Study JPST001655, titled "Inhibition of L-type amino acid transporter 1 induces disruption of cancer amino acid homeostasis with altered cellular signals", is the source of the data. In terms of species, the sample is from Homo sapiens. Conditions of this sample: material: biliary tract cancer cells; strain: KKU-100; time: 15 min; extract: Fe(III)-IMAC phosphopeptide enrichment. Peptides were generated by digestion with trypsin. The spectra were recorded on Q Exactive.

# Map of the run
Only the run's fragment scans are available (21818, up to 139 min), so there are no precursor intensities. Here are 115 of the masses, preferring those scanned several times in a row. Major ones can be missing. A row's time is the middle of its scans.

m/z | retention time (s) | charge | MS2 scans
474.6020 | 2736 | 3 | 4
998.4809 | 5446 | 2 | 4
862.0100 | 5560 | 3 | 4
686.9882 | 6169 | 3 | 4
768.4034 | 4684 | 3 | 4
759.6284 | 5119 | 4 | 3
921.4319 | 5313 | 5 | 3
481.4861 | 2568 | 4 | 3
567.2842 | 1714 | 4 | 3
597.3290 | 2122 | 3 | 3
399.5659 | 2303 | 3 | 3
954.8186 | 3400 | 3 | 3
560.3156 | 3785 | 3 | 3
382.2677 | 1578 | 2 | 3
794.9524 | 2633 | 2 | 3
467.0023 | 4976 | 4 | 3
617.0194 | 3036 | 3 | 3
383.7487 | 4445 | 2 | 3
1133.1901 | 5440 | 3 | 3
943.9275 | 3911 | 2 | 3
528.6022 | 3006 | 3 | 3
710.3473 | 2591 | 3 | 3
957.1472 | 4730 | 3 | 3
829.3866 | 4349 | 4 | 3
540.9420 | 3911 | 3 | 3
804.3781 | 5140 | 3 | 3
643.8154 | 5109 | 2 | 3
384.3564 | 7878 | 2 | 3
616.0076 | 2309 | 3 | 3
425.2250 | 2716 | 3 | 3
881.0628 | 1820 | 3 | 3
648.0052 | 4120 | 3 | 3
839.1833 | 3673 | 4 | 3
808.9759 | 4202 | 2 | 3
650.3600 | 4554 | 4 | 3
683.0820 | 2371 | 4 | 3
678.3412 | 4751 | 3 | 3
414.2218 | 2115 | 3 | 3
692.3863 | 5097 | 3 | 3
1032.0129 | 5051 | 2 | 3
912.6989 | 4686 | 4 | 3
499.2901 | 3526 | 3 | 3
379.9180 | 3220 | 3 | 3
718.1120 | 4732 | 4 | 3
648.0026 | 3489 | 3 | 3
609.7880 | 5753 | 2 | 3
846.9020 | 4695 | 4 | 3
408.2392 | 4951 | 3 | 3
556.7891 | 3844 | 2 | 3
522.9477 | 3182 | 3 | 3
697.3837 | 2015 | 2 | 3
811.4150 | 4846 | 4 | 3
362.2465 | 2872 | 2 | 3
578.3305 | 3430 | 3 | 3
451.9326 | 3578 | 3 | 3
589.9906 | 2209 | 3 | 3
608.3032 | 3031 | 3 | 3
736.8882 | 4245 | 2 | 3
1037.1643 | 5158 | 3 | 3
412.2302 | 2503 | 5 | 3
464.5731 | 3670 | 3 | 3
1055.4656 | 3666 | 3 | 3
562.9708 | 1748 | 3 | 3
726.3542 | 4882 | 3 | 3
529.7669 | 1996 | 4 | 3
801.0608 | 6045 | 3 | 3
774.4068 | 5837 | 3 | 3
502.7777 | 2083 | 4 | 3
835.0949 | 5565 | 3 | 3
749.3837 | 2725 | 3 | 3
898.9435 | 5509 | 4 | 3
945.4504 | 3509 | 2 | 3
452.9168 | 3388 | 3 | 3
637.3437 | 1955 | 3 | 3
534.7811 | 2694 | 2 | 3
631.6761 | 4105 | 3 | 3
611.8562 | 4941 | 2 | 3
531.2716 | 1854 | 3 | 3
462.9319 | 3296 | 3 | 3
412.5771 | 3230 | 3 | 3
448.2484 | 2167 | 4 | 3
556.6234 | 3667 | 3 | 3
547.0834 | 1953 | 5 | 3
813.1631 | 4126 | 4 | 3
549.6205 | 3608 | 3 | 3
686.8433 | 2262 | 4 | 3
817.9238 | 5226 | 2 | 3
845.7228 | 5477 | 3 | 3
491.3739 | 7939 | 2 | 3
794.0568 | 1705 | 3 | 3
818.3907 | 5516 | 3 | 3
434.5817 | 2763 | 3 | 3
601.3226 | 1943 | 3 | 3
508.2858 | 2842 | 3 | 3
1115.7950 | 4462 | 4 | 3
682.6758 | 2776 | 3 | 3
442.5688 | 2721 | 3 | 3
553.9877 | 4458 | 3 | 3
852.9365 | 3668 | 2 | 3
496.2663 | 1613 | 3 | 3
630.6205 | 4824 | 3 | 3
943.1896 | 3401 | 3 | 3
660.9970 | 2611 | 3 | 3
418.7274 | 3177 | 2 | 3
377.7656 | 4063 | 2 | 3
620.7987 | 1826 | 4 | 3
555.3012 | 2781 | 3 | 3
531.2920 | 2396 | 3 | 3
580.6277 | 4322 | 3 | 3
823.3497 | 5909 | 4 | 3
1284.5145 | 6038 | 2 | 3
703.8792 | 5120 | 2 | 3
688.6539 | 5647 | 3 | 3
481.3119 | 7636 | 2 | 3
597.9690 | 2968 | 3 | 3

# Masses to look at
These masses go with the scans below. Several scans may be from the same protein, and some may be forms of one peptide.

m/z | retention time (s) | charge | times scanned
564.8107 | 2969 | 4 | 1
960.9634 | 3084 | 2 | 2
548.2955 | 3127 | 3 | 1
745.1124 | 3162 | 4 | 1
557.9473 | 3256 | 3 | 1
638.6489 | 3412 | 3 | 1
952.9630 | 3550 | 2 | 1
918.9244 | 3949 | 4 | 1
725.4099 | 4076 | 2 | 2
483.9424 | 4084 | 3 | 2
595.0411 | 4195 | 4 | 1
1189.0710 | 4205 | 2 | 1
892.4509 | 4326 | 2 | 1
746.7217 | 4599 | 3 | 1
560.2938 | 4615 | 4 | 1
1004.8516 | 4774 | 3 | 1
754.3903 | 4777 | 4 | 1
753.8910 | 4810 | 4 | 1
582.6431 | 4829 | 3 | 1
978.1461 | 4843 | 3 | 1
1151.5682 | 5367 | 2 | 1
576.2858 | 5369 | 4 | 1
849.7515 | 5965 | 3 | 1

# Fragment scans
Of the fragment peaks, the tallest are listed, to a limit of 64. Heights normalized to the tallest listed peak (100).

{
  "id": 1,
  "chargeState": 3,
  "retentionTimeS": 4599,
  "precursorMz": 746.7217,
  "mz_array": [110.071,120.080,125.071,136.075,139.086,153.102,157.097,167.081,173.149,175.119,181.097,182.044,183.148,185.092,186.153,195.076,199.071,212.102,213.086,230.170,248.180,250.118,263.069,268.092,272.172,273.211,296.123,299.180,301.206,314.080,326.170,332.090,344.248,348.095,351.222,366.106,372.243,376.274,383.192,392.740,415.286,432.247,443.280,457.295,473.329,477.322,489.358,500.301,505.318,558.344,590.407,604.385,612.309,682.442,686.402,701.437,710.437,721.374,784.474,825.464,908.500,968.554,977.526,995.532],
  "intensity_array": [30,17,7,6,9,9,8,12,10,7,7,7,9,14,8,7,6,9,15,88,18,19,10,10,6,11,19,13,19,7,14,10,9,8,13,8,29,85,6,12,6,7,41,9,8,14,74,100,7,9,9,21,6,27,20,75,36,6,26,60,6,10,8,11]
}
Fragment ions: [(376.274, "y1 +K[TMT6plex]"), (489.358, "y2 +I"), (604.385, "y3 +D"), (701.437, "y4 +P"), (351.222, "y4(2+)"), (301.206, "b1 +[TMT6plex]-A"), (372.243, "b2 +A"), (443.280, "b3 +A"), (500.301, "b4 +G"), (710.437, "b6 +PL"), (825.464, "b7 +D"), (784.474, "y5-H3PO4"), (392.740, "y5-H3PO4(2+)"), (968.554, "y7-H3PO4"), (908.500, "b8-CH4SO"), (995.532, "b9-CH4SO"), (273.211, "a1"), (344.248, "a2"), (415.286, "a3"), (682.442, "a6"), (157.097, "int PS-CO"), (167.081, "int PS-H2O"), (185.092, "int PS"), (213.086, "int PD"), (263.069, "int DM[Oxidation]"), (326.170, "int PLD"), (348.095, "int PST[Phospho]-H2O"), (366.106, "int PST[Phospho]"), (383.192, "int GPLD"), (230.170, "tag ion")]
Possible peptides:
1. [TMT6plex]-AAAGPLDM[Oxidation]SLPST[Phospho]PDIK[TMT6plex], probability 95%
From: Cyclic AMP-dependent transcription factor ATF-7 (ATF7, P17544)

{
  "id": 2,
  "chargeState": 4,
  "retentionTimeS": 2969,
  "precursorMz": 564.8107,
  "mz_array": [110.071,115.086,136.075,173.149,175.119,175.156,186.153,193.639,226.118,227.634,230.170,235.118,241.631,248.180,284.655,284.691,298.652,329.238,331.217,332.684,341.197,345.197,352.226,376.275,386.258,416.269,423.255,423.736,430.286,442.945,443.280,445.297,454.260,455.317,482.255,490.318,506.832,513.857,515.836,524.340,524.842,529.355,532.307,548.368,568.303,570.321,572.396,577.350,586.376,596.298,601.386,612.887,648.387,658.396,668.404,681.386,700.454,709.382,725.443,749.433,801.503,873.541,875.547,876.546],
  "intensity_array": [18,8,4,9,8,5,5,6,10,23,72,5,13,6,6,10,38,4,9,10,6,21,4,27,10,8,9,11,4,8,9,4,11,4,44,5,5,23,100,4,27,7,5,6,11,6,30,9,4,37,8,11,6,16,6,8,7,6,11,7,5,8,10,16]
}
Fragment ions: [(376.275, "y1 +K[TMT6plex]"), (572.396, "y3 +PV"), (513.857, "y5(2+) +PK[TMT6plex]"), (345.197, "b1 +[TMT6plex]-D"), (482.255, "b2 +H"), (241.631, "b2(2+)"), (596.298, "b3 +N"), (298.652, "b3(2+)"), (709.382, "b4 +I"), (548.368, "y6-H3PO4(2+)"), (612.887, "y7-H3PO4(2+)"), (725.443, "y9-H3PO4(2+)"), (454.260, "a2"), (568.303, "a3"), (681.386, "a4"), (110.071, "imm. H"), (230.170, "tag ion")]
Possible peptides:
1. [TMT6plex]-DHNIPQES[Phospho]PK[TMT6plex]PVK[TMT6plex], probability 90%
From: Isoform 2 of Myosin-10 (MYH10, P35580-2) (or a close relative)

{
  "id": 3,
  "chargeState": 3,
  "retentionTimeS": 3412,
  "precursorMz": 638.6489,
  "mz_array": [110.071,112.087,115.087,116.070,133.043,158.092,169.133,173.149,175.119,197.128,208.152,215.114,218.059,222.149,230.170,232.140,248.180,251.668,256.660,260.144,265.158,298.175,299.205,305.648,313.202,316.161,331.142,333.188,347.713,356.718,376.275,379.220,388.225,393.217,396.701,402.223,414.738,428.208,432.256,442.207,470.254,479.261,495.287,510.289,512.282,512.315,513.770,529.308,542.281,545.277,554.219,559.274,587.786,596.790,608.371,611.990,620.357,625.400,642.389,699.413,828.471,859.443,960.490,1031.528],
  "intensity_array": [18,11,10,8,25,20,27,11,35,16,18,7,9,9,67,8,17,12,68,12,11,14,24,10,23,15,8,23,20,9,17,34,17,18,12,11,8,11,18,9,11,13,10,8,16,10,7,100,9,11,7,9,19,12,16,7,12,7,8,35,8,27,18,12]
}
Fragment ions: [(175.119, "y1 +R"), (232.140, "y2 +G"), (333.188, "y3 +T"), (432.256, "y4 +V"), (529.308, "y5 +P"), (265.158, "y5(2+)"), (642.389, "y6 +L"), (699.413, "y7 +G"), (859.443, "y8 +C[Carbamidomethyl]"), (960.490, "y9 +T"), (1031.528, "y10 +A"), (222.149, "b2(2+) +[TMT6plex]-RG"), (305.648, "b3(2+) +S[Phospho]"), (442.207, "b5(2+) +LC[Carbamidomethyl]"), (158.092, "y1-NH3"), (215.114, "y2-NH3"), (316.161, "y3-NH3"), (512.282, "y5-NH3"), (512.315, "b3-H3PO4"), (256.660, "b3-H3PO4(2+)"), (625.400, "b4-H3PO4"), (313.202, "b4-H3PO4(2+)"), (393.217, "b5-H3PO4(2+)"), (479.261, "b7-H3PO4(2+)"), (559.274, "b8-H3PO4(2+)"), (587.786, "b9-H3PO4(2+)"), (169.133, "int PV-CO"), (197.128, "int PV"), (218.059, "int C[Carbamidomethyl]G"), (298.175, "int PVT"), (331.142, "int C[Carbamidomethyl]GL"), (112.087, "imm. R-NH3"), (133.043, "imm. C(cam)"), (230.170, "tag ion")]
Possible peptides:
1. [TMT6plex]-RGS[Phospho]LC[Carbamidomethyl]ATC[Carbamidomethyl]GLPVTGR, probability 99%
From: Transforming growth factor beta-1-induced transcript 1 protein (TGFB1I1, O43294)

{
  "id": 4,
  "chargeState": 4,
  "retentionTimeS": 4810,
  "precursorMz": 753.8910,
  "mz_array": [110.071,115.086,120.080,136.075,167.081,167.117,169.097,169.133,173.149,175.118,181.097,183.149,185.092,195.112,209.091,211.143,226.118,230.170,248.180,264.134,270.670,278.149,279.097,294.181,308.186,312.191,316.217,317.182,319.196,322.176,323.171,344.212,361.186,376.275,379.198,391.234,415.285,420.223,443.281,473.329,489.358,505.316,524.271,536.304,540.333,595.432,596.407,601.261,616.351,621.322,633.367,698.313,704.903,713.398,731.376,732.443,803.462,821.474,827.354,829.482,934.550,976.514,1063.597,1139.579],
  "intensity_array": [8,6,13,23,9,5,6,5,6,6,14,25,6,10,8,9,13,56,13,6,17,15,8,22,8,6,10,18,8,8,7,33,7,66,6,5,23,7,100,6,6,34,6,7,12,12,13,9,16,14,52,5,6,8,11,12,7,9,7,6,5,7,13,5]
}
Fragment ions: [(376.275, "y1 +K[TMT6plex]"), (505.316, "y2 +E"), (732.443, "y4 +VQ"), (976.514, "y6 +DE"), (1139.579, "y7 +Y"), (731.376, "y10(2+) +PPQ"), (344.212, "b1 +[TMT6plex]-N"), (443.281, "b2 +V"), (540.333, "b3 +P"), (821.474, "b6 +PPS"), (934.550, "b7 +I"), (1063.597, "b8 +E"), (616.351, "y3-NH3"), (308.186, "y3-H2O(2+)"), (803.462, "b6-H2O"), (316.217, "a1"), (415.285, "a2"), (167.081, "int PS-H2O"), (167.117, "int PP-CO"), (183.149, "int PL-CO"), (185.092, "int PS"), (195.112, "int PP"), (211.143, "int PL"), (226.118, "int PQ"), (279.097, "int YD"), (294.181, "int VPP"), (323.171, "int PPQ"), (379.198, "int PPPS"), (391.234, "int VPPP"), (420.223, "int PPPQ"), (524.271, "int PPSIE"), (601.261, "int PPQYD"), (621.322, "int PPPSIE"), (698.313, "int PPPQYD"), (136.075, "imm. Y"), (230.170, "tag ion")]
Possible peptides:
1. [TMT6plex]-NVPPPSIEPLT[Phospho]PPPQYDEVQEK[TMT6plex], probability 98%
From: Transmembrane protein 51 (TMEM51, Q9NW97)

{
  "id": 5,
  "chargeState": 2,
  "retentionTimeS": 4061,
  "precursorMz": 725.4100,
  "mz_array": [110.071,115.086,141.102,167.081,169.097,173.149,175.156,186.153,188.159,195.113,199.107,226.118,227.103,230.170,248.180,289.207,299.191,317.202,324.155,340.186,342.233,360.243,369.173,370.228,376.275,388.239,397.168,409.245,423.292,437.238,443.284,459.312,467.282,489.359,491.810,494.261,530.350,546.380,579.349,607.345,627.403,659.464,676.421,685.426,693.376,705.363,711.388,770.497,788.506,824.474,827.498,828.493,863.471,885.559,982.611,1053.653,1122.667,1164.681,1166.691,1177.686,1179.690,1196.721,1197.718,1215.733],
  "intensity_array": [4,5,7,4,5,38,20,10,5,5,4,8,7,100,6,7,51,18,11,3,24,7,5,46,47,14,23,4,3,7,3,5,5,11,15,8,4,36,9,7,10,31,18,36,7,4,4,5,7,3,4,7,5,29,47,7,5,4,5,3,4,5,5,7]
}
Fragment ions: [(376.275, "y1 +K[TMT6plex]"), (489.359, "y2 +I"), (546.380, "y3 +G"), (659.464, "y4 +L"), (788.506, "y5 +E"), (885.559, "y6 +P"), (443.284, "y6(2+)"), (982.611, "y7 +P"), (491.810, "y7(2+)"), (1053.653, "y8 +A"), (397.168, "b1 +[TMT6plex]-S[Phospho]"), (770.497, "y5-H2O"), (370.228, "b2-H3PO4"), (467.282, "b3-H3PO4"), (693.376, "b5-H3PO4"), (369.173, "a1"), (676.421, "parent-H3PO4(2+)"), (141.102, "int AP-CO"), (169.097, "int AP"), (195.113, "int PP"), (199.107, "int PE-CO"), (227.103, "int PE"), (324.155, "int PPE"), (340.186, "int PEL"), (437.238, "int PPEL"), (494.261, "int PPELG"), (607.345, "int PPELGI"), (230.170, "tag ion")]
Possible peptides:
1. [TMT6plex]-S[Phospho]APPELGIK[TMT6plex], probability 99%
From: Rho-related GTP-binding protein RhoV (RHOV, Q96L33)

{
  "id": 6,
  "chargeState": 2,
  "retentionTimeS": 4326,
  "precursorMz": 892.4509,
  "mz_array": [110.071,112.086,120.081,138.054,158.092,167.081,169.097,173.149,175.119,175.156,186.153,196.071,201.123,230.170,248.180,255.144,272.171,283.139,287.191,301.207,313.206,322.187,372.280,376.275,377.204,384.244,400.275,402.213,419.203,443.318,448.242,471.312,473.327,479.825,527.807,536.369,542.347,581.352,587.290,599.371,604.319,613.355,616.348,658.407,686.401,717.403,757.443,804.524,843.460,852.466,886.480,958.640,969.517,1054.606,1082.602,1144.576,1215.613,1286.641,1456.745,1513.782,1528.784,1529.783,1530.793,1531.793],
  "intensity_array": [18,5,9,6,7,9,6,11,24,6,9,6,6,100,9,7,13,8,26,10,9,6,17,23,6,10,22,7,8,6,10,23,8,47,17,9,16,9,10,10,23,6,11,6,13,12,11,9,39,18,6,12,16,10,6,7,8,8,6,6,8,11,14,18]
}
Fragment ions: [(175.119, "y1 +R"), (322.187, "y2 +F"), (604.319, "y5 +PAN"), (717.403, "y6 +L"), (287.191, "b1 +[TMT6plex]-G"), (400.275, "b2 +L"), (471.312, "b3 +A"), (542.347, "b4 +A"), (599.371, "b5 +G"), (686.401, "b6 +S"), (757.443, "b7 +A"), (886.480, "b8 +E"), (158.092, "y1-NH3"), (419.203, "y3-NH3"), (587.290, "y5-NH3"), (1144.576, "y11-H3PO4"), (1215.613, "y12-H3PO4"), (1286.641, "y13-H3PO4"), (969.517, "b9-H3PO4"), (1082.602, "b10-H3PO4"), (372.280, "a2"), (443.318, "a3"), (658.407, "a6"), (843.460, "parent-H3PO4(2+)"), (169.097, "int PA"), (283.139, "int PAN"), (112.086, "imm. R-NH3"), (120.081, "imm. F"), (230.170, "tag ion")]
Possible peptides:
1. [TMT6plex]-GLAAGSAET[Phospho]LPANFR, probability 99%
From: Liprin-alpha-1 (PPFIA1, Q13136)

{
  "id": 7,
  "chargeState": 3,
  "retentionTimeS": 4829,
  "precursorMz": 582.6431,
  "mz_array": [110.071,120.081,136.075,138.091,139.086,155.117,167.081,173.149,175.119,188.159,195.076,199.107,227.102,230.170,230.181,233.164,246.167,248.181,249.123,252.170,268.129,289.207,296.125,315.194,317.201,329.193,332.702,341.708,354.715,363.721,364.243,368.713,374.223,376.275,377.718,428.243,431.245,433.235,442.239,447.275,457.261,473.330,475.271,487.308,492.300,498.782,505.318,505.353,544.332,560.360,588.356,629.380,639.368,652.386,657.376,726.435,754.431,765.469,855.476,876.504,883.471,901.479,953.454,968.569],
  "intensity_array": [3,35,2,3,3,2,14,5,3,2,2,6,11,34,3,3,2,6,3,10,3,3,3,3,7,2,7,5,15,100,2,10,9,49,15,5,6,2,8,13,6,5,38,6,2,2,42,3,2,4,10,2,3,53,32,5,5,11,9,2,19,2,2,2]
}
Fragment ions: [(376.275, "y1 +K[TMT6plex]"), (505.318, "y2 +E"), (652.386, "y3 +F"), (765.469, "y4 +I"), (317.201, "b1 +[TMT6plex]-S"), (374.223, "b2 +G"), (475.271, "b3 +T"), (588.356, "b4 +L"), (487.308, "y2-H2O"), (876.504, "y5-H2O"), (457.261, "b3-H2O"), (657.376, "b5-H3PO4"), (754.431, "b6-H3PO4"), (883.471, "b7-H3PO4"), (289.207, "a1"), (447.275, "a3"), (560.360, "a4"), (199.107, "int PE-CO"), (227.102, "int PE"), (120.081, "imm. F"), (230.170, "tag ion")]
Possible peptides:
1. [TMT6plex]-SGTLS[Phospho]PEIFEK[TMT6plex], probability 99%
From: DNA polymerase zeta catalytic subunit (REV3L, O60673)

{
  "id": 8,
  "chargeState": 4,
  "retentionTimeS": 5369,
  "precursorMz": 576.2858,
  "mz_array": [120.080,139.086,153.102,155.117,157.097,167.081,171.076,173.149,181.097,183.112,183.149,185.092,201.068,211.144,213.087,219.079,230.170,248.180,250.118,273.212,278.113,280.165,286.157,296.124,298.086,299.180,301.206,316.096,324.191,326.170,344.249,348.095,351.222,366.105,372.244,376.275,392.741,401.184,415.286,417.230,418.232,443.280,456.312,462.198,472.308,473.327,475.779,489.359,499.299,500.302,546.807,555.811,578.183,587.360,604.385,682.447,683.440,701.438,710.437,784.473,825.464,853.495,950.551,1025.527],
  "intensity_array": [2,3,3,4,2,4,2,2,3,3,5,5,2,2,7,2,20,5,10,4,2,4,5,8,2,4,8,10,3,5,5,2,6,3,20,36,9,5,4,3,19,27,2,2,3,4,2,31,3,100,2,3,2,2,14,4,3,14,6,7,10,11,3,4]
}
Against scan 1, this peptide measures about 63.97 Da heavier. Recurring here: that scan's b4, b6, b7, y1, y2, y3, y4 and y4(2+).
Fragment ions: [(376.275, "y1 +K[TMT6plex]"), (489.359, "y2 +I"), (604.385, "y3 +D"), (701.438, "y4 +P"), (351.222, "y4(2+)"), (301.206, "b1 +[TMT6plex]-A"), (372.244, "b2 +A"), (443.280, "b3 +A"), (500.302, "b4 +G"), (710.437, "b6 +PL"), (825.464, "b7 +D"), (587.360, "y3-NH3"), (784.473, "y5-H3PO4"), (392.741, "y5-H3PO4(2+)"), (1025.527, "b9-H3PO4"), (273.212, "a1"), (344.249, "a2"), (415.286, "a3"), (472.308, "a4"), (682.447, "a6"), (157.097, "int PS-CO"), (167.081, "int PS-H2O"), (183.149, "int PL-CO"), (185.092, "int PS"), (211.144, "int PL"), (213.087, "int PD"), (326.170, "int PLD"), (348.095, "int PST[Phospho]-H2O"), (366.105, "int PST[Phospho]"), (578.183, "int PST[Phospho]PD"), (230.170, "tag ion")]
Possible peptides:
1. [TMT6plex]-AAAGPLDMS[Phospho]LPST[Phospho]PDIK[TMT6plex], probability 65%
2. [TMT6plex]-AAAGPLDMSLPS[Phospho]T[Phospho]PDIK[TMT6plex], probability 35%
From: Cyclic AMP-dependent transcription factor ATF-7 (ATF7, P17544)

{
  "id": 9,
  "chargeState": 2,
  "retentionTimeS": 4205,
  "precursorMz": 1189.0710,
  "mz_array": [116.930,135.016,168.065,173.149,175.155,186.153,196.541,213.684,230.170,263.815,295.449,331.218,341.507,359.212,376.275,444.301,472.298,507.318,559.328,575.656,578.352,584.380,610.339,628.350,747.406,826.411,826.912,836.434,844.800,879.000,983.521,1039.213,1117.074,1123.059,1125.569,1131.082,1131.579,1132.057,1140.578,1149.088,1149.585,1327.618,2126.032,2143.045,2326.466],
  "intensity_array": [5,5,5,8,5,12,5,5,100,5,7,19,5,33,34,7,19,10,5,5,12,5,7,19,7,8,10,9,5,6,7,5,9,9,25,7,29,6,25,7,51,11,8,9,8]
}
Fragment ions: [(376.275, "y1 +K[TMT6plex]"), (507.318, "y2 +M"), (578.352, "y3 +A"), (836.434, "y5 +EE"), (1327.618, "y9"), (826.411, "y12(2+) +PAR"), (359.212, "b1 +[TMT6plex]-E"), (472.298, "b2 +I"), (559.328, "b3 +S"), (628.350, "b4-H3PO4"), (331.218, "a1"), (444.301, "a2"), (230.170, "tag ion"), (826.912, "y12(2+) iso1")]
Possible peptides:
1. [TMT6plex]-EISS[Phospho]PARPC[Carbamidomethyl]SFEEAMK[TMT6plex], probability 99%
From: Nuclear factor of activated T-cells 5 (NFAT5, O94916)

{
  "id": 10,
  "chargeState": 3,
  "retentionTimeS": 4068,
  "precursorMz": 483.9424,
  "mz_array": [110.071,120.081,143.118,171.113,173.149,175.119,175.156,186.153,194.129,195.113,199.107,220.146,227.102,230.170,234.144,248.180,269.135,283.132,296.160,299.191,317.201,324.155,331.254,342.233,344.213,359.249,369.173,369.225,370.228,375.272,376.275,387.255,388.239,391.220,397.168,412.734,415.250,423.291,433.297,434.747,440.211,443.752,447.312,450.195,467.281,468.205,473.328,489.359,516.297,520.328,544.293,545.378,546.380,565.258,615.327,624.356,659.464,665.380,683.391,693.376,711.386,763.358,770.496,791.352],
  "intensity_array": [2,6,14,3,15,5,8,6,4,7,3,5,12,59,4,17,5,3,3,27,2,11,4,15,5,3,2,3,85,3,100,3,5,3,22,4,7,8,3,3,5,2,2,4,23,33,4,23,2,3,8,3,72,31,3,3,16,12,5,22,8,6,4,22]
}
Same neutral mass as scan 5, at another charge and at about the same time. Shared peaks include scan 5's b1, y1, y2, y3 and y4.
Fragment ions: [(376.275, "y1 +K[TMT6plex]"), (489.359, "y2 +I"), (546.380, "y3 +G"), (659.464, "y4 +L"), (397.168, "b1 +[TMT6plex]-S[Phospho]"), (468.205, "b2 +A"), (565.258, "b3 +P"), (791.352, "b5 +PE"), (359.249, "y1-NH3"), (770.496, "y5-H2O"), (370.228, "b2-H3PO4"), (450.195, "b2-H2O"), (467.281, "b3-H3PO4"), (693.376, "b5-H3PO4"), (369.173, "a1"), (440.211, "a2"), (763.358, "a5"), (143.118, "int LG-CO"), (171.113, "int LG"), (195.113, "int PP"), (199.107, "int PE-CO"), (227.102, "int PE"), (324.155, "int PPE"), (230.170, "tag ion")]
Possible peptides:
1. [TMT6plex]-S[Phospho]APPELGIK[TMT6plex], probability 99%
From: Rho-related GTP-binding protein RhoV (RHOV, Q96L33)

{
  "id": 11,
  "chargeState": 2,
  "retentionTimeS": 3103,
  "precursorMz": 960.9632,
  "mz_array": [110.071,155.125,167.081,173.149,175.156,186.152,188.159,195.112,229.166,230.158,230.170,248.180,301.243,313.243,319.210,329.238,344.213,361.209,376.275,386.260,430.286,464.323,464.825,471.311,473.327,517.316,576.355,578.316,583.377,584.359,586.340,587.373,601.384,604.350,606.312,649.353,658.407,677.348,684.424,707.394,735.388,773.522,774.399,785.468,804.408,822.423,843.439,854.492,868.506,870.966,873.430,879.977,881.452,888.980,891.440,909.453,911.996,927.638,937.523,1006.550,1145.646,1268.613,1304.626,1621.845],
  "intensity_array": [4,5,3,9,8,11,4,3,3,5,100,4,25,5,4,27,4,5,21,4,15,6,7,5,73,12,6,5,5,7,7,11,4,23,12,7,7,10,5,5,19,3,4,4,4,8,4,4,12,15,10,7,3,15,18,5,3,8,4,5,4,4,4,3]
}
Fragment ions: [(376.275, "y1 +K[TMT6plex]"), (473.327, "y2 +P"), (601.384, "y3 +Q"), (329.238, "b1 +[TMT6plex]-V"), (430.286, "b2 +T"), (517.316, "b3 +S"), (604.350, "b4 +S"), (735.388, "b5 +M"), (822.423, "b6 +S"), (909.453, "b7 +S"), (583.377, "y3-H2O"), (584.359, "y3-NH3"), (684.424, "y4-CH4SO"), (586.340, "b4-H2O"), (804.408, "b6-H2O"), (891.440, "b7-H2O"), (301.243, "a1"), (576.355, "a4"), (707.394, "a5"), (881.452, "a7"), (230.170, "tag ion")]
Possible peptides:
1. [TMT6plex]-VTSSMSSPS[Phospho]M[Oxidation]QPK[TMT6plex], probability 80%
2. [TMT6plex]-VTSSMSS[Phospho]PSM[Oxidation]QPK[TMT6plex], probability 20%
From: Liprin-alpha-1 (PPFIA1, Q13136)

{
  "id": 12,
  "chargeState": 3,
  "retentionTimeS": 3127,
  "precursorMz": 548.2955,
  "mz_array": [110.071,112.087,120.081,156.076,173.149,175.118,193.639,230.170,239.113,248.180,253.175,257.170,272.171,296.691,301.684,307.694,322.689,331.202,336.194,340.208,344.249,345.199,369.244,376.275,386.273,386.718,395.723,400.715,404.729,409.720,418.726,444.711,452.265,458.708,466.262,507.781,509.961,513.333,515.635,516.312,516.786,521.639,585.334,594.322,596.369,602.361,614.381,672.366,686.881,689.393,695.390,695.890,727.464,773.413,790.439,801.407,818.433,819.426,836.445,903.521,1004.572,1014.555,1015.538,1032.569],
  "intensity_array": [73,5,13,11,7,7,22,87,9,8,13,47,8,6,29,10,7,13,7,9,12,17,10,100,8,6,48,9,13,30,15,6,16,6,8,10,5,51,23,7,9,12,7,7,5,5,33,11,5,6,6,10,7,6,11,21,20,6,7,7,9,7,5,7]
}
Fragment ions: [(376.275, "y1 +K[TMT6plex]"), (513.333, "y2 +H"), (257.170, "y2(2+)"), (614.381, "y3 +T"), (307.694, "y3(2+)"), (727.464, "y4 +I"), (386.273, "b1 +[TMT6plex]-R"), (193.639, "b1(2+)"), (458.708, "b5(2+)"), (596.369, "y3-H2O"), (516.312, "b2-NH3"), (602.361, "b3-H3PO4"), (301.684, "b3-H3PO4(2+)"), (689.393, "b4-H3PO4"), (345.199, "b4-H3PO4(2+)"), (818.433, "b5-H3PO4"), (409.720, "b5-H3PO4(2+)"), (466.262, "b6-H3PO4(2+)"), (1032.569, "b7-H3PO4"), (516.786, "b7-H3PO4(2+)"), (515.635, "parent-H3PO4(3+)"), (239.113, "int TH"), (110.071, "imm. H"), (112.087, "imm. R-NH3"), (120.081, "imm. F"), (230.170, "tag ion")]
Possible peptides:
1. [TMT6plex]-RFS[Phospho]SEITHK[TMT6plex], probability 95%
From: E3 ubiquitin-protein ligase UBR2 (UBR2, Q8IWV8)

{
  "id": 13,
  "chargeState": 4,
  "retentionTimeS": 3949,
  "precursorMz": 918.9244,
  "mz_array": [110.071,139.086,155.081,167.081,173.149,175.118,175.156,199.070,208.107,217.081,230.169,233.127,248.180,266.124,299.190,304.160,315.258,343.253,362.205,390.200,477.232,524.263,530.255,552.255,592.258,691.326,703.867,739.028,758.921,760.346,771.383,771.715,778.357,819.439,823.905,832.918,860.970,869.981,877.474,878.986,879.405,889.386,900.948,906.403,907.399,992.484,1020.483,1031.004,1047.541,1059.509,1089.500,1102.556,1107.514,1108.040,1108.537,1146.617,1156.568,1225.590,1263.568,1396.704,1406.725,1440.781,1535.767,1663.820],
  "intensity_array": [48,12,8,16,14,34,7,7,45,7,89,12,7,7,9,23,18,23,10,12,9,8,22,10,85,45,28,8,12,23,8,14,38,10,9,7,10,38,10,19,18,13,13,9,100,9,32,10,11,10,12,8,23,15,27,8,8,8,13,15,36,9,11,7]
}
Fragment ions: [(175.118, "y1 +R"), (304.160, "y2 +E"), (530.255, "y4 +PE"), (1047.541, "y6 +C[Carbamidomethyl]K[TMT6plex]"), (1146.617, "y7 +V"), (1406.725, "y9 +PY"), (703.867, "y9(2+)"), (1535.767, "y10 +E"), (1663.820, "y11 +Q"), (900.948, "y12(2+) +H"), (1031.004, "y14(2+) +PY"), (1059.509, "y15(2+) +G"), (1108.040, "y16(2+) +P"), (739.028, "y16(3+)"), (1156.568, "y17(2+) +P"), (771.383, "y17(3+)"), (390.200, "b1 +[TMT6plex]-C[Carbamidomethyl]"), (477.232, "b2 +S"), (592.258, "b3 +D"), (691.326, "b4 +V"), (778.357, "b5 +S"), (907.399, "b6 +E"), (1020.483, "b7 +L"), (1107.514, "b8 +S"), (823.905, "y11-NH3(2+)"), (760.346, "b5-H2O"), (889.386, "b6-H2O"), (1089.500, "b8-H2O"), (1263.568, "b10-H3PO4"), (362.205, "a1"), (879.405, "a6"), (992.484, "a7"), (155.081, "int PG"), (199.070, "int SE-H2O"), (217.081, "int SE"), (266.124, "int HQ"), (552.255, "int PGPYH"), (877.474, "int PYVC[Carbamidomethyl]K[TMT6plex]"), (110.071, "imm. H"), (230.169, "tag ion"), (771.715, "y17(3+) iso1"), (1108.537, "y16(2+) iso1")]
Possible peptides:
1. [TMT6plex]-C[Carbamidomethyl]SDVSELSSS[Phospho]PPGPYHQEPYVC[Carbamidomethyl]K[TMT6plex]PEER, probability 80%
2. [TMT6plex]-C[Carbamidomethyl]SDVSELSS[Phospho]SPPGPYHQEPYVC[Carbamidomethyl]K[TMT6plex]PEER, probability 15%
From: 5'-AMP-activated protein kinase subunit beta-1 (PRKAB1, Q9Y478)

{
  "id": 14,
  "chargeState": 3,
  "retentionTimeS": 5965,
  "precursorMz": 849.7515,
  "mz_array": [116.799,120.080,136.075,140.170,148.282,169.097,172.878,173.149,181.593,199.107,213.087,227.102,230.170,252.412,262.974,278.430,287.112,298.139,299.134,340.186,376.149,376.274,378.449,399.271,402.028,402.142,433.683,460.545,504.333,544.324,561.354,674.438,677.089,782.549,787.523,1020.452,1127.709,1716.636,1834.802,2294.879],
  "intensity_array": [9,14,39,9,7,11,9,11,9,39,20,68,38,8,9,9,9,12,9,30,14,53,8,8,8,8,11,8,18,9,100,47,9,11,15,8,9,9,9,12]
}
Fragment ions: no assignments
Possible peptides: unknown

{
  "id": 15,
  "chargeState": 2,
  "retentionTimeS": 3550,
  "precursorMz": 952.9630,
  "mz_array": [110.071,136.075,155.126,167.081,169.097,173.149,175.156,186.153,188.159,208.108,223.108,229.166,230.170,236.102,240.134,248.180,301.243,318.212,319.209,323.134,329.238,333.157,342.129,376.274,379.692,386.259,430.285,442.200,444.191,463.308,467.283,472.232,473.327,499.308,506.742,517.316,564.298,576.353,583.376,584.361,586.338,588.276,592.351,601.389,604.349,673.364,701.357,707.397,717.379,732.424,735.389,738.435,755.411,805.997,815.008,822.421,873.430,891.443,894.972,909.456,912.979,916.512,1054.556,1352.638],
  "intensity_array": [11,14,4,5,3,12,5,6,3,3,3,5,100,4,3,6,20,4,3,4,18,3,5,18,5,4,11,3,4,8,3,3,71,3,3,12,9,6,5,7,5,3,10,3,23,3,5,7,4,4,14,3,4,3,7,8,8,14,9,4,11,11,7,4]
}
Fragment ions: [(376.274, "y1 +K[TMT6plex]"), (473.327, "y2 +P"), (601.389, "y3 +Q"), (732.424, "y4 +M"), (916.512, "y6 +PS"), (329.238, "b1 +[TMT6plex]-V"), (430.285, "b2 +T"), (517.316, "b3 +S"), (604.349, "b4 +S"), (735.389, "b5 +M"), (822.421, "b6 +S"), (583.376, "y3-H2O"), (584.361, "y3-NH3"), (499.308, "b3-H2O"), (586.338, "b4-H2O"), (717.379, "b5-H2O"), (891.443, "b7-H3PO4"), (301.243, "a1"), (576.353, "a4"), (707.397, "a5"), (444.191, "int PSMQ"), (230.170, "tag ion")]
Possible peptides:
1. [TMT6plex]-VTSSMSS[Phospho]PSMQPK[TMT6plex], probability 95%
From: Liprin-alpha-1 (PPFIA1, Q13136)

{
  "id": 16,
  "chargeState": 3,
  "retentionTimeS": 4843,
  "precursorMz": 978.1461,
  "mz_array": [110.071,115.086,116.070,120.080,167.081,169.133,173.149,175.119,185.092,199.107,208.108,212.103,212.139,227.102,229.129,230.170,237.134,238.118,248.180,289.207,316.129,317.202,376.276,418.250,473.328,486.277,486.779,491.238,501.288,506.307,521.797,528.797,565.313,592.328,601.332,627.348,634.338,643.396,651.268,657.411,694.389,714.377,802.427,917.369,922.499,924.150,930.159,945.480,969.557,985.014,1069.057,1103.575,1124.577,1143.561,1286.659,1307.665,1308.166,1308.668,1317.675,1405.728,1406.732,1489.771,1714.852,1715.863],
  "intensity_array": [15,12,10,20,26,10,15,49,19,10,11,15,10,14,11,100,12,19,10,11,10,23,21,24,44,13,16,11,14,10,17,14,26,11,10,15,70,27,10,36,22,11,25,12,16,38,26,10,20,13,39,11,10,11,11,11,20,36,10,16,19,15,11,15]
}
Fragment ions: [(175.119, "y1 +R"), (506.307, "y4 +FLA"), (694.389, "y6 +ST"), (922.499, "y8 +VE"), (1308.668, "y12"), (1405.728, "y13 +P"), (317.202, "b1 +[TMT6plex]-S"), (418.250, "b2 +T"), (565.313, "b3 +F"), (229.129, "y2-NH3"), (1714.852, "y16-CH4SO"), (634.338, "b4-H3PO4"), (802.427, "b6-H3PO4"), (289.207, "a1"), (120.080, "imm. F"), (230.170, "tag ion"), (1406.732, "y13 iso1"), (1715.863, "y16-CH4SO iso1")]
Possible peptides:
1. [TMT6plex]-STFS[Phospho]PAPRPEM[Oxidation]PGTVEVESTFLAR picked at isotope +1, probability 90%
From: PHD finger protein 3 (PHF3, Q92576)

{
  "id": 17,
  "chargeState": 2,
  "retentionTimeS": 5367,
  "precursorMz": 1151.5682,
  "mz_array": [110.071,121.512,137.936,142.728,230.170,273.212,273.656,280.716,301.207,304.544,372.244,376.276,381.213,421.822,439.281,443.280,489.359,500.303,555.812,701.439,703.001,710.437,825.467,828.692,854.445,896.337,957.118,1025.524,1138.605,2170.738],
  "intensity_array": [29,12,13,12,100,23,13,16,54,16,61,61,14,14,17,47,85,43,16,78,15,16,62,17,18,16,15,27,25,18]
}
Against scan 1, this peptide measures about 63.98 Da heavier. Shared peaks include that scan's b2, b3, b4, b6, b7, y1, y2 and y4.
Fragment ions: [(376.276, "y1 +K[TMT6plex]"), (489.359, "y2 +I"), (701.439, "y4 +PD"), (301.207, "b1 +[TMT6plex]-A"), (372.244, "b2 +A"), (443.280, "b3 +A"), (500.303, "b4 +G"), (710.437, "b6 +PL"), (825.467, "b7 +D"), (1025.524, "b9-H3PO4"), (1138.605, "b10-H3PO4"), (273.212, "a1"), (230.170, "tag ion")]
Possible peptides:
1. [TMT6plex]-AAAGPLDMS[Phospho]LPST[Phospho]PDIK[TMT6plex], probability 55%
2. [TMT6plex]-AAAGPLDMS[Phospho]LPS[Phospho]TPDIK[TMT6plex], probability 25%
3. [TMT6plex]-AAAGPLDMSLPS[Phospho]T[Phospho]PDIK[TMT6plex], probability 15%
From: Cyclic AMP-dependent transcription factor ATF-7 (ATF7, P17544)

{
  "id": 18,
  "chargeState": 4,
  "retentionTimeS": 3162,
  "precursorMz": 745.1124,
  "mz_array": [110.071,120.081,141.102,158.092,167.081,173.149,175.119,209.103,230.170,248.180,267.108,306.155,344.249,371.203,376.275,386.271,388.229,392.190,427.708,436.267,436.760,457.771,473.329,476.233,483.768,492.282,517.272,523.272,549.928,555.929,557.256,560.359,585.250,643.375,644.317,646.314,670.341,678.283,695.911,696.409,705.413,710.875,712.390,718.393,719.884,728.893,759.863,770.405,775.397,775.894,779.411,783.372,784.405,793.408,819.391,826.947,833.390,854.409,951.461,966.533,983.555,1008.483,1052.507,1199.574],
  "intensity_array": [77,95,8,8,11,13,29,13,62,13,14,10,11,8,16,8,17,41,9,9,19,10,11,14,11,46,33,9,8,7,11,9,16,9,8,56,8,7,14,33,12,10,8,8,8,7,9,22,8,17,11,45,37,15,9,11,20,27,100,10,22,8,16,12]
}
Fragment ions: [(175.119, "y1 +R"), (388.229, "y3 +NV"), (517.272, "y4 +E"), (646.314, "y5 +E"), (783.372, "y6 +H"), (392.190, "y6(2+)"), (854.409, "y7 +A"), (427.708, "y7(2+)"), (951.461, "y8 +P"), (476.233, "y8(2+)"), (1052.507, "y9 +T"), (1199.574, "y10 +F"), (386.271, "b1 +[TMT6plex]-R"), (457.771, "b6(2+)"), (833.390, "b13(2+)"), (555.929, "b13(3+)"), (158.092, "y1-NH3"), (371.203, "y3-NH3"), (643.375, "b4-H2O"), (983.555, "b7-H3PO4"), (492.282, "b7-H3PO4(2+)"), (719.884, "b12-H3PO4(2+)"), (759.863, "b12-H2O(2+)"), (784.405, "b13-H3PO4(2+)"), (209.103, "int AH"), (267.108, "int HE"), (306.155, "int PAH"), (585.250, "int PPSSSE"), (678.283, "int PAHEEN"), (110.071, "imm. H"), (120.081, "imm. F"), (230.170, "tag ion")]
Possible peptides:
1. [TMT6plex]-RTSSPRS[Phospho]PPSSSEIFTPAHEENVR, probability 90%
From: Mapk-regulated corepressor-interacting protein 1 (MCRIP1, C9JLW8)

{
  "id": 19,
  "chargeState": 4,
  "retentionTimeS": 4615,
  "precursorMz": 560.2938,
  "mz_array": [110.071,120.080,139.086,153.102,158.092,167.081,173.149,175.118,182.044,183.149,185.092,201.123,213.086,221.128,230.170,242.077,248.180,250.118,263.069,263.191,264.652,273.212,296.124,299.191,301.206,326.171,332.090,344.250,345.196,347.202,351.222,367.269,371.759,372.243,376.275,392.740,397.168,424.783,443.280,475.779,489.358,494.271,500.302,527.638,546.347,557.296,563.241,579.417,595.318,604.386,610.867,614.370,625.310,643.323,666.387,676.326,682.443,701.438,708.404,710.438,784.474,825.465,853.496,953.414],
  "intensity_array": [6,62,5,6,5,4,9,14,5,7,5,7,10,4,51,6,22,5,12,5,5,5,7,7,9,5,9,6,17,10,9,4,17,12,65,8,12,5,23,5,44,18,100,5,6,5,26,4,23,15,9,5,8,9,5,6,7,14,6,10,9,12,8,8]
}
Same neutral mass as scan 1, at another charge and at about the same time. Shared peaks include scan 1's b4, b6, b7, y1, y2, y3, y4 and y4(2+).
Fragment ions: [(376.275, "y1 +K[TMT6plex]"), (489.358, "y2 +I"), (604.386, "y3 +D"), (701.438, "y4 +P"), (351.222, "y4(2+)"), (301.206, "b1 +[TMT6plex]-A"), (372.243, "b2 +A"), (443.280, "b3 +A"), (500.302, "b4 +G"), (710.438, "b6 +PL"), (825.465, "b7 +D"), (784.474, "y5-H3PO4"), (392.740, "y5-H3PO4(2+)"), (625.310, "y9-NH3(2+)"), (273.212, "a1"), (344.250, "a2"), (682.443, "a6"), (167.081, "int PS-H2O"), (185.092, "int PS"), (201.123, "int SL"), (213.086, "int PD"), (263.069, "int DM[Oxidation]"), (326.171, "int PLD"), (230.170, "tag ion")]
Possible peptides:
1. [TMT6plex]-AAAGPLDM[Oxidation]SLPST[Phospho]PDIK[TMT6plex], probability 90%
From: Cyclic AMP-dependent transcription factor ATF-7 (ATF7, P17544)

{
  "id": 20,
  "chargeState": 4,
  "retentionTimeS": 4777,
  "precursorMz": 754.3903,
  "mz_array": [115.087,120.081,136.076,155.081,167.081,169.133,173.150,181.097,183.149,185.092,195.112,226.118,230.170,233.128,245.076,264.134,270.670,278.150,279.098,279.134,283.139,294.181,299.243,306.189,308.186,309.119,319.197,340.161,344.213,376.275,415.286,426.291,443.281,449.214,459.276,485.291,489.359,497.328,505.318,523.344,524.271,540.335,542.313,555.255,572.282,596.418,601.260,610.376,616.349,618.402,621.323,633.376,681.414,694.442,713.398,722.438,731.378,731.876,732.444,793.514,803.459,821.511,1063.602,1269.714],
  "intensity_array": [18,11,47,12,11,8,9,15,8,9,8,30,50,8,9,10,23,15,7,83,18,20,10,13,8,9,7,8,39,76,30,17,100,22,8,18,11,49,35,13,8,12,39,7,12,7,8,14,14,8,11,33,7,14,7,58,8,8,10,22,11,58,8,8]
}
Fragment ions: [(376.275, "y1 +K[TMT6plex]"), (505.318, "y2 +E"), (633.376, "y3 +Q"), (732.444, "y4 +V"), (344.213, "b1 +[TMT6plex]-N"), (443.281, "b2 +V"), (540.335, "b3 +P"), (1063.602, "b8"), (616.349, "y3-NH3"), (308.186, "y3-H2O(2+)"), (803.459, "b6-H2O"), (415.286, "a2"), (294.181, "int VPP"), (524.271, "int PPSIE"), (621.323, "int PPPSIE"), (136.076, "imm. Y"), (230.170, "tag ion")]
Possible peptides:
1. [TMT6plex]-NVPPPSIEPLTPPPQY[Phospho]DEVQEK[TMT6plex] picked at isotope +2, probability 35%
2. [TMT6plex]-NVPPPS[Phospho]IEPLTPPPQYDEVQEK[TMT6plex] picked at isotope +2, probability 25%
3. [TMT6plex]-NVPPPSIEPLT[Phospho]PPPQYDEVQEK[TMT6plex] picked at isotope +2, probability 25%
From: Transmembrane protein 51 (TMEM51, Q9NW97)

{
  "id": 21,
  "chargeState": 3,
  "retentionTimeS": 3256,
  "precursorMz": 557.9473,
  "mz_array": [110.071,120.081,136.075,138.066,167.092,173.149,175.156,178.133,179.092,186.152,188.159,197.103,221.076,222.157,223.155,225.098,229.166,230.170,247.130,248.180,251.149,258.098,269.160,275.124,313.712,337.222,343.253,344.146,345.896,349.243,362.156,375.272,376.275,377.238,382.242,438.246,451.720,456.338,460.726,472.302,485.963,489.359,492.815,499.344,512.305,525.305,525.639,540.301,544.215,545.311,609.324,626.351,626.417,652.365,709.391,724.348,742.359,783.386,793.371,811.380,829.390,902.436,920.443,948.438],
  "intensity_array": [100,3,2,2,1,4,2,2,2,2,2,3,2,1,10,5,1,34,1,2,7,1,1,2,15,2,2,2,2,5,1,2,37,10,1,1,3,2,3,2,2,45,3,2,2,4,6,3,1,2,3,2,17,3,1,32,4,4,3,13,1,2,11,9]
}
Fragment ions: [(376.275, "y1 +K[TMT6plex]"), (489.359, "y2 +L"), (626.417, "y3 +H"), (313.712, "y3(2+)"), (382.242, "y4(2+) +H"), (377.238, "b1 +[TMT6plex]-F"), (540.301, "b2 +Y"), (742.359, "b4 +SD"), (609.324, "b3-H2O"), (724.348, "b4-H2O"), (811.380, "b5-H3PO4"), (948.438, "b6-H3PO4"), (349.243, "a1"), (512.305, "a2"), (223.155, "int HL-CO"), (247.130, "int HH-CO"), (251.149, "int HL"), (275.124, "int HH"), (110.071, "imm. H"), (120.081, "imm. F"), (136.075, "imm. Y"), (230.170, "tag ion")]
Possible peptides:
1. [TMT6plex]-FYSDS[Phospho]HHLK[TMT6plex], probability 60%
2. [TMT6plex]-FYS[Phospho]DSHHLK[TMT6plex], probability 35%
From: PHD finger protein 3 (PHF3, Q92576)

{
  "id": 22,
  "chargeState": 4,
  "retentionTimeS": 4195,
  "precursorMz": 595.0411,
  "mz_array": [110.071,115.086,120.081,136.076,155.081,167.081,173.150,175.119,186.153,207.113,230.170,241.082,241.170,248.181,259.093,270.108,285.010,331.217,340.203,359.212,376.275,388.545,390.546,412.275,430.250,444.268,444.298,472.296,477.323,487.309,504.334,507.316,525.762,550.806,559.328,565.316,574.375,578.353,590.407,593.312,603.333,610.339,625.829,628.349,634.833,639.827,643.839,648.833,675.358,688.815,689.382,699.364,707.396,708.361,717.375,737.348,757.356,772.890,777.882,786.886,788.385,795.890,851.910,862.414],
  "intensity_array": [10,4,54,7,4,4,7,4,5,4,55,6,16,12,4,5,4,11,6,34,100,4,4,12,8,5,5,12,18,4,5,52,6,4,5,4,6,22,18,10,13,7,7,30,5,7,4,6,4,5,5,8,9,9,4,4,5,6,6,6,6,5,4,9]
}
Same neutral mass as scan 9, at another charge and at about the same time. Recurring here: that scan's b1, b2, b3, y1, y2 and y3.
Fragment ions: [(376.275, "y1 +K[TMT6plex]"), (507.316, "y2 +M"), (578.353, "y3 +A"), (707.396, "y4 +E"), (777.882, "y11(2+)"), (359.212, "b1 +[TMT6plex]-E"), (472.296, "b2 +I"), (559.328, "b3 +S"), (525.762, "b7(2+)"), (689.382, "y4-H2O"), (628.349, "b4-H3PO4"), (648.833, "b10-H3PO4(2+)"), (688.815, "b10-H2O(2+)"), (786.886, "b12-H3PO4(2+)"), (331.217, "a1"), (444.298, "a2"), (241.082, "int EE-H2O"), (259.093, "int EE"), (120.081, "imm. F"), (230.170, "tag ion")]
Possible peptides:
1. [TMT6plex]-EISS[Phospho]PARPC[Carbamidomethyl]SFEEAMK[TMT6plex], probability 95%
From: Nuclear factor of activated T-cells 5 (NFAT5, O94916)

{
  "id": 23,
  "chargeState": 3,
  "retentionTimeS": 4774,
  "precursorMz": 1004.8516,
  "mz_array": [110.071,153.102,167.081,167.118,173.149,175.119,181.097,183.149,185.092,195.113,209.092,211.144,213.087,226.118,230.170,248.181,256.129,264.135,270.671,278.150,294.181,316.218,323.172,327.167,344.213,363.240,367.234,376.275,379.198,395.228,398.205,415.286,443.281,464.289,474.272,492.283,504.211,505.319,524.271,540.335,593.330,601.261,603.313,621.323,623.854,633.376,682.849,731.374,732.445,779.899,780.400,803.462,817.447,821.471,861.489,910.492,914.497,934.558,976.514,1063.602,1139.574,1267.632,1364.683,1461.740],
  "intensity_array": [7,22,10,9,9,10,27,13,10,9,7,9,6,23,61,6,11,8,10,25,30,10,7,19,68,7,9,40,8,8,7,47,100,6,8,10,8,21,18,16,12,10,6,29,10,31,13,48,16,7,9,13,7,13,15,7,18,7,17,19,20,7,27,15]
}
Same neutral mass as scan 4, at another charge. Shared peaks include scan 4's b7, b8, y1, y2, y4, y6, y7 and y10(2+).
Fragment ions: [(376.275, "y1 +K[TMT6plex]"), (505.319, "y2 +E"), (633.376, "y3 +Q"), (732.445, "y4 +V"), (861.489, "y5 +E"), (976.514, "y6 +D"), (1139.574, "y7 +Y"), (1267.632, "y8 +Q"), (1364.683, "y9 +P"), (682.849, "y9(2+)"), (1461.740, "y10 +P"), (731.374, "y10(2+)"), (779.899, "y11(2+) +P"), (344.213, "b1 +[TMT6plex]-N"), (443.281, "b2 +V"), (540.335, "b3 +P"), (821.471, "b6 +PPS"), (934.558, "b7 +I"), (1063.602, "b8 +E"), (803.462, "b6-H2O"), (316.218, "a1"), (415.286, "a2"), (167.081, "int PS-H2O"), (167.118, "int PP-CO"), (183.149, "int PL-CO"), (185.092, "int PS"), (195.113, "int PP"), (211.144, "int PL"), (226.118, "int PQ"), (294.181, "int VPP"), (323.172, "int PPQ"), (379.198, "int PPPS"), (395.228, "int PPSI"), (492.283, "int PPPSI"), (504.211, "int PQYD"), (524.271, "int PPSIE"), (601.261, "int PPQYD"), (621.323, "int PPPSIE"), (230.170, "tag ion"), (780.400, "y11(2+) iso1")]
Possible peptides:
1. [TMT6plex]-NVPPPSIEPLT[Phospho]PPPQYDEVQEK[TMT6plex], probability 99%
From: Transmembrane protein 51 (TMEM51, Q9NW97)

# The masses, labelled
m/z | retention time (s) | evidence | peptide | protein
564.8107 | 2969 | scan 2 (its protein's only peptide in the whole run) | [TMT6plex]-DHNIPQES[Phospho]PK[TMT6plex]PVK[TMT6plex] | MYH10 (or a close relative) (rests on one peptide)
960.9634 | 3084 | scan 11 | [TMT6plex]-VTSSMSSPS[Phospho]M[Oxidation]QPK[TMT6plex] (site uncertain) | PPFIA1
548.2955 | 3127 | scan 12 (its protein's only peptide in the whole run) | [TMT6plex]-RFS[Phospho]SEITHK[TMT6plex] | UBR2 (rests on one peptide)
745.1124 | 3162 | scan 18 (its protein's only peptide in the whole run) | [TMT6plex]-RTSSPRS[Phospho]PPSSSEIFTPAHEENVR | MCRIP1 (rests on one peptide)
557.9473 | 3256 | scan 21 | [TMT6plex]-FYSDS[Phospho]HHLK[TMT6plex] (site uncertain) | PHF3
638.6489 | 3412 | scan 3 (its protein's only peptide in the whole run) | [TMT6plex]-RGS[Phospho]LC[Carbamidomethyl]ATC[Carbamidomethyl]GLPVTGR | TGFB1I1 (rests on one peptide)
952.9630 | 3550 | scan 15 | [TMT6plex]-VTSSMSS[Phospho]PSMQPK[TMT6plex] | PPFIA1
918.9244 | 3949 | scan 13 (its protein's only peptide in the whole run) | [TMT6plex]-C[Carbamidomethyl]SDVSELSSS[Phospho]PPGPYHQEPYVC[Carbamidomethyl]K[TMT6plex]PEER (site uncertain) | PRKAB1 (rests on one peptide)
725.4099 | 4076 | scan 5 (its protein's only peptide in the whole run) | [TMT6plex]-S[Phospho]APPELGIK[TMT6plex] | RHOV (rests on one peptide)
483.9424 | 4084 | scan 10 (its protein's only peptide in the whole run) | [TMT6plex]-S[Phospho]APPELGIK[TMT6plex] | RHOV (rests on one peptide)
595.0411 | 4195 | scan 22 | [TMT6plex]-EISS[Phospho]PARPC[Carbamidomethyl]SFEEAMK[TMT6plex] | NFAT5
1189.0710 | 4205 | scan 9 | [TMT6plex]-EISS[Phospho]PARPC[Carbamidomethyl]SFEEAMK[TMT6plex] | NFAT5
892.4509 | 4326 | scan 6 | [TMT6plex]-GLAAGSAET[Phospho]LPANFR | PPFIA1
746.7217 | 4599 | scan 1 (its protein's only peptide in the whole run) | [TMT6plex]-AAAGPLDM[Oxidation]SLPST[Phospho]PDIK[TMT6plex] | ATF7 (rests on one peptide)
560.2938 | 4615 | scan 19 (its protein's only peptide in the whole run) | [TMT6plex]-AAAGPLDM[Oxidation]SLPST[Phospho]PDIK[TMT6plex] | ATF7 (rests on one peptide)
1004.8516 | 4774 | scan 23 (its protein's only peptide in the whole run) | [TMT6plex]-NVPPPSIEPLT[Phospho]PPPQYDEVQEK[TMT6plex] | TMEM51 (rests on one peptide)
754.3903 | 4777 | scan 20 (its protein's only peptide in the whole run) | [TMT6plex]-NVPPPSIEPLTPPPQY[Phospho]DEVQEK[TMT6plex] picked at isotope +2 (site uncertain) | TMEM51 (rests on one peptide)
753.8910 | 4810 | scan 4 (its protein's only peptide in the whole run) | [TMT6plex]-NVPPPSIEPLT[Phospho]PPPQYDEVQEK[TMT6plex] | TMEM51 (rests on one peptide)
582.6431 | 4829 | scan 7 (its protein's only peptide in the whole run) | [TMT6plex]-SGTLS[Phospho]PEIFEK[TMT6plex] | REV3L (rests on one peptide)
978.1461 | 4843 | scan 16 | [TMT6plex]-STFS[Phospho]PAPRPEM[Oxidation]PGTVEVESTFLAR picked at isotope +1 | PHF3
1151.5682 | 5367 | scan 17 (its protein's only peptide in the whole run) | [TMT6plex]-AAAGPLDMS[Phospho]LPST[Phospho]PDIK[TMT6plex] (site uncertain) | ATF7 (rests on one peptide)
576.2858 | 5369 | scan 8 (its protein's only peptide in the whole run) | [TMT6plex]-AAAGPLDMS[Phospho]LPST[Phospho]PDIK[TMT6plex] (site uncertain) | ATF7 (rests on one peptide)
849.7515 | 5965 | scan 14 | unknown | -

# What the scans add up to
- Scans 6, 11 and 15: 2 peptides of Liprin-alpha-1 (PPFIA1, Q13136). These scans cover residues 1151-1178 of its 1202 residues.
- Scans 16 and 21: 2 peptides of PHD finger protein 3 (PHF3, Q92576). These scans cover residues 1181-1204 and 1923-1931 of its 2039 residues.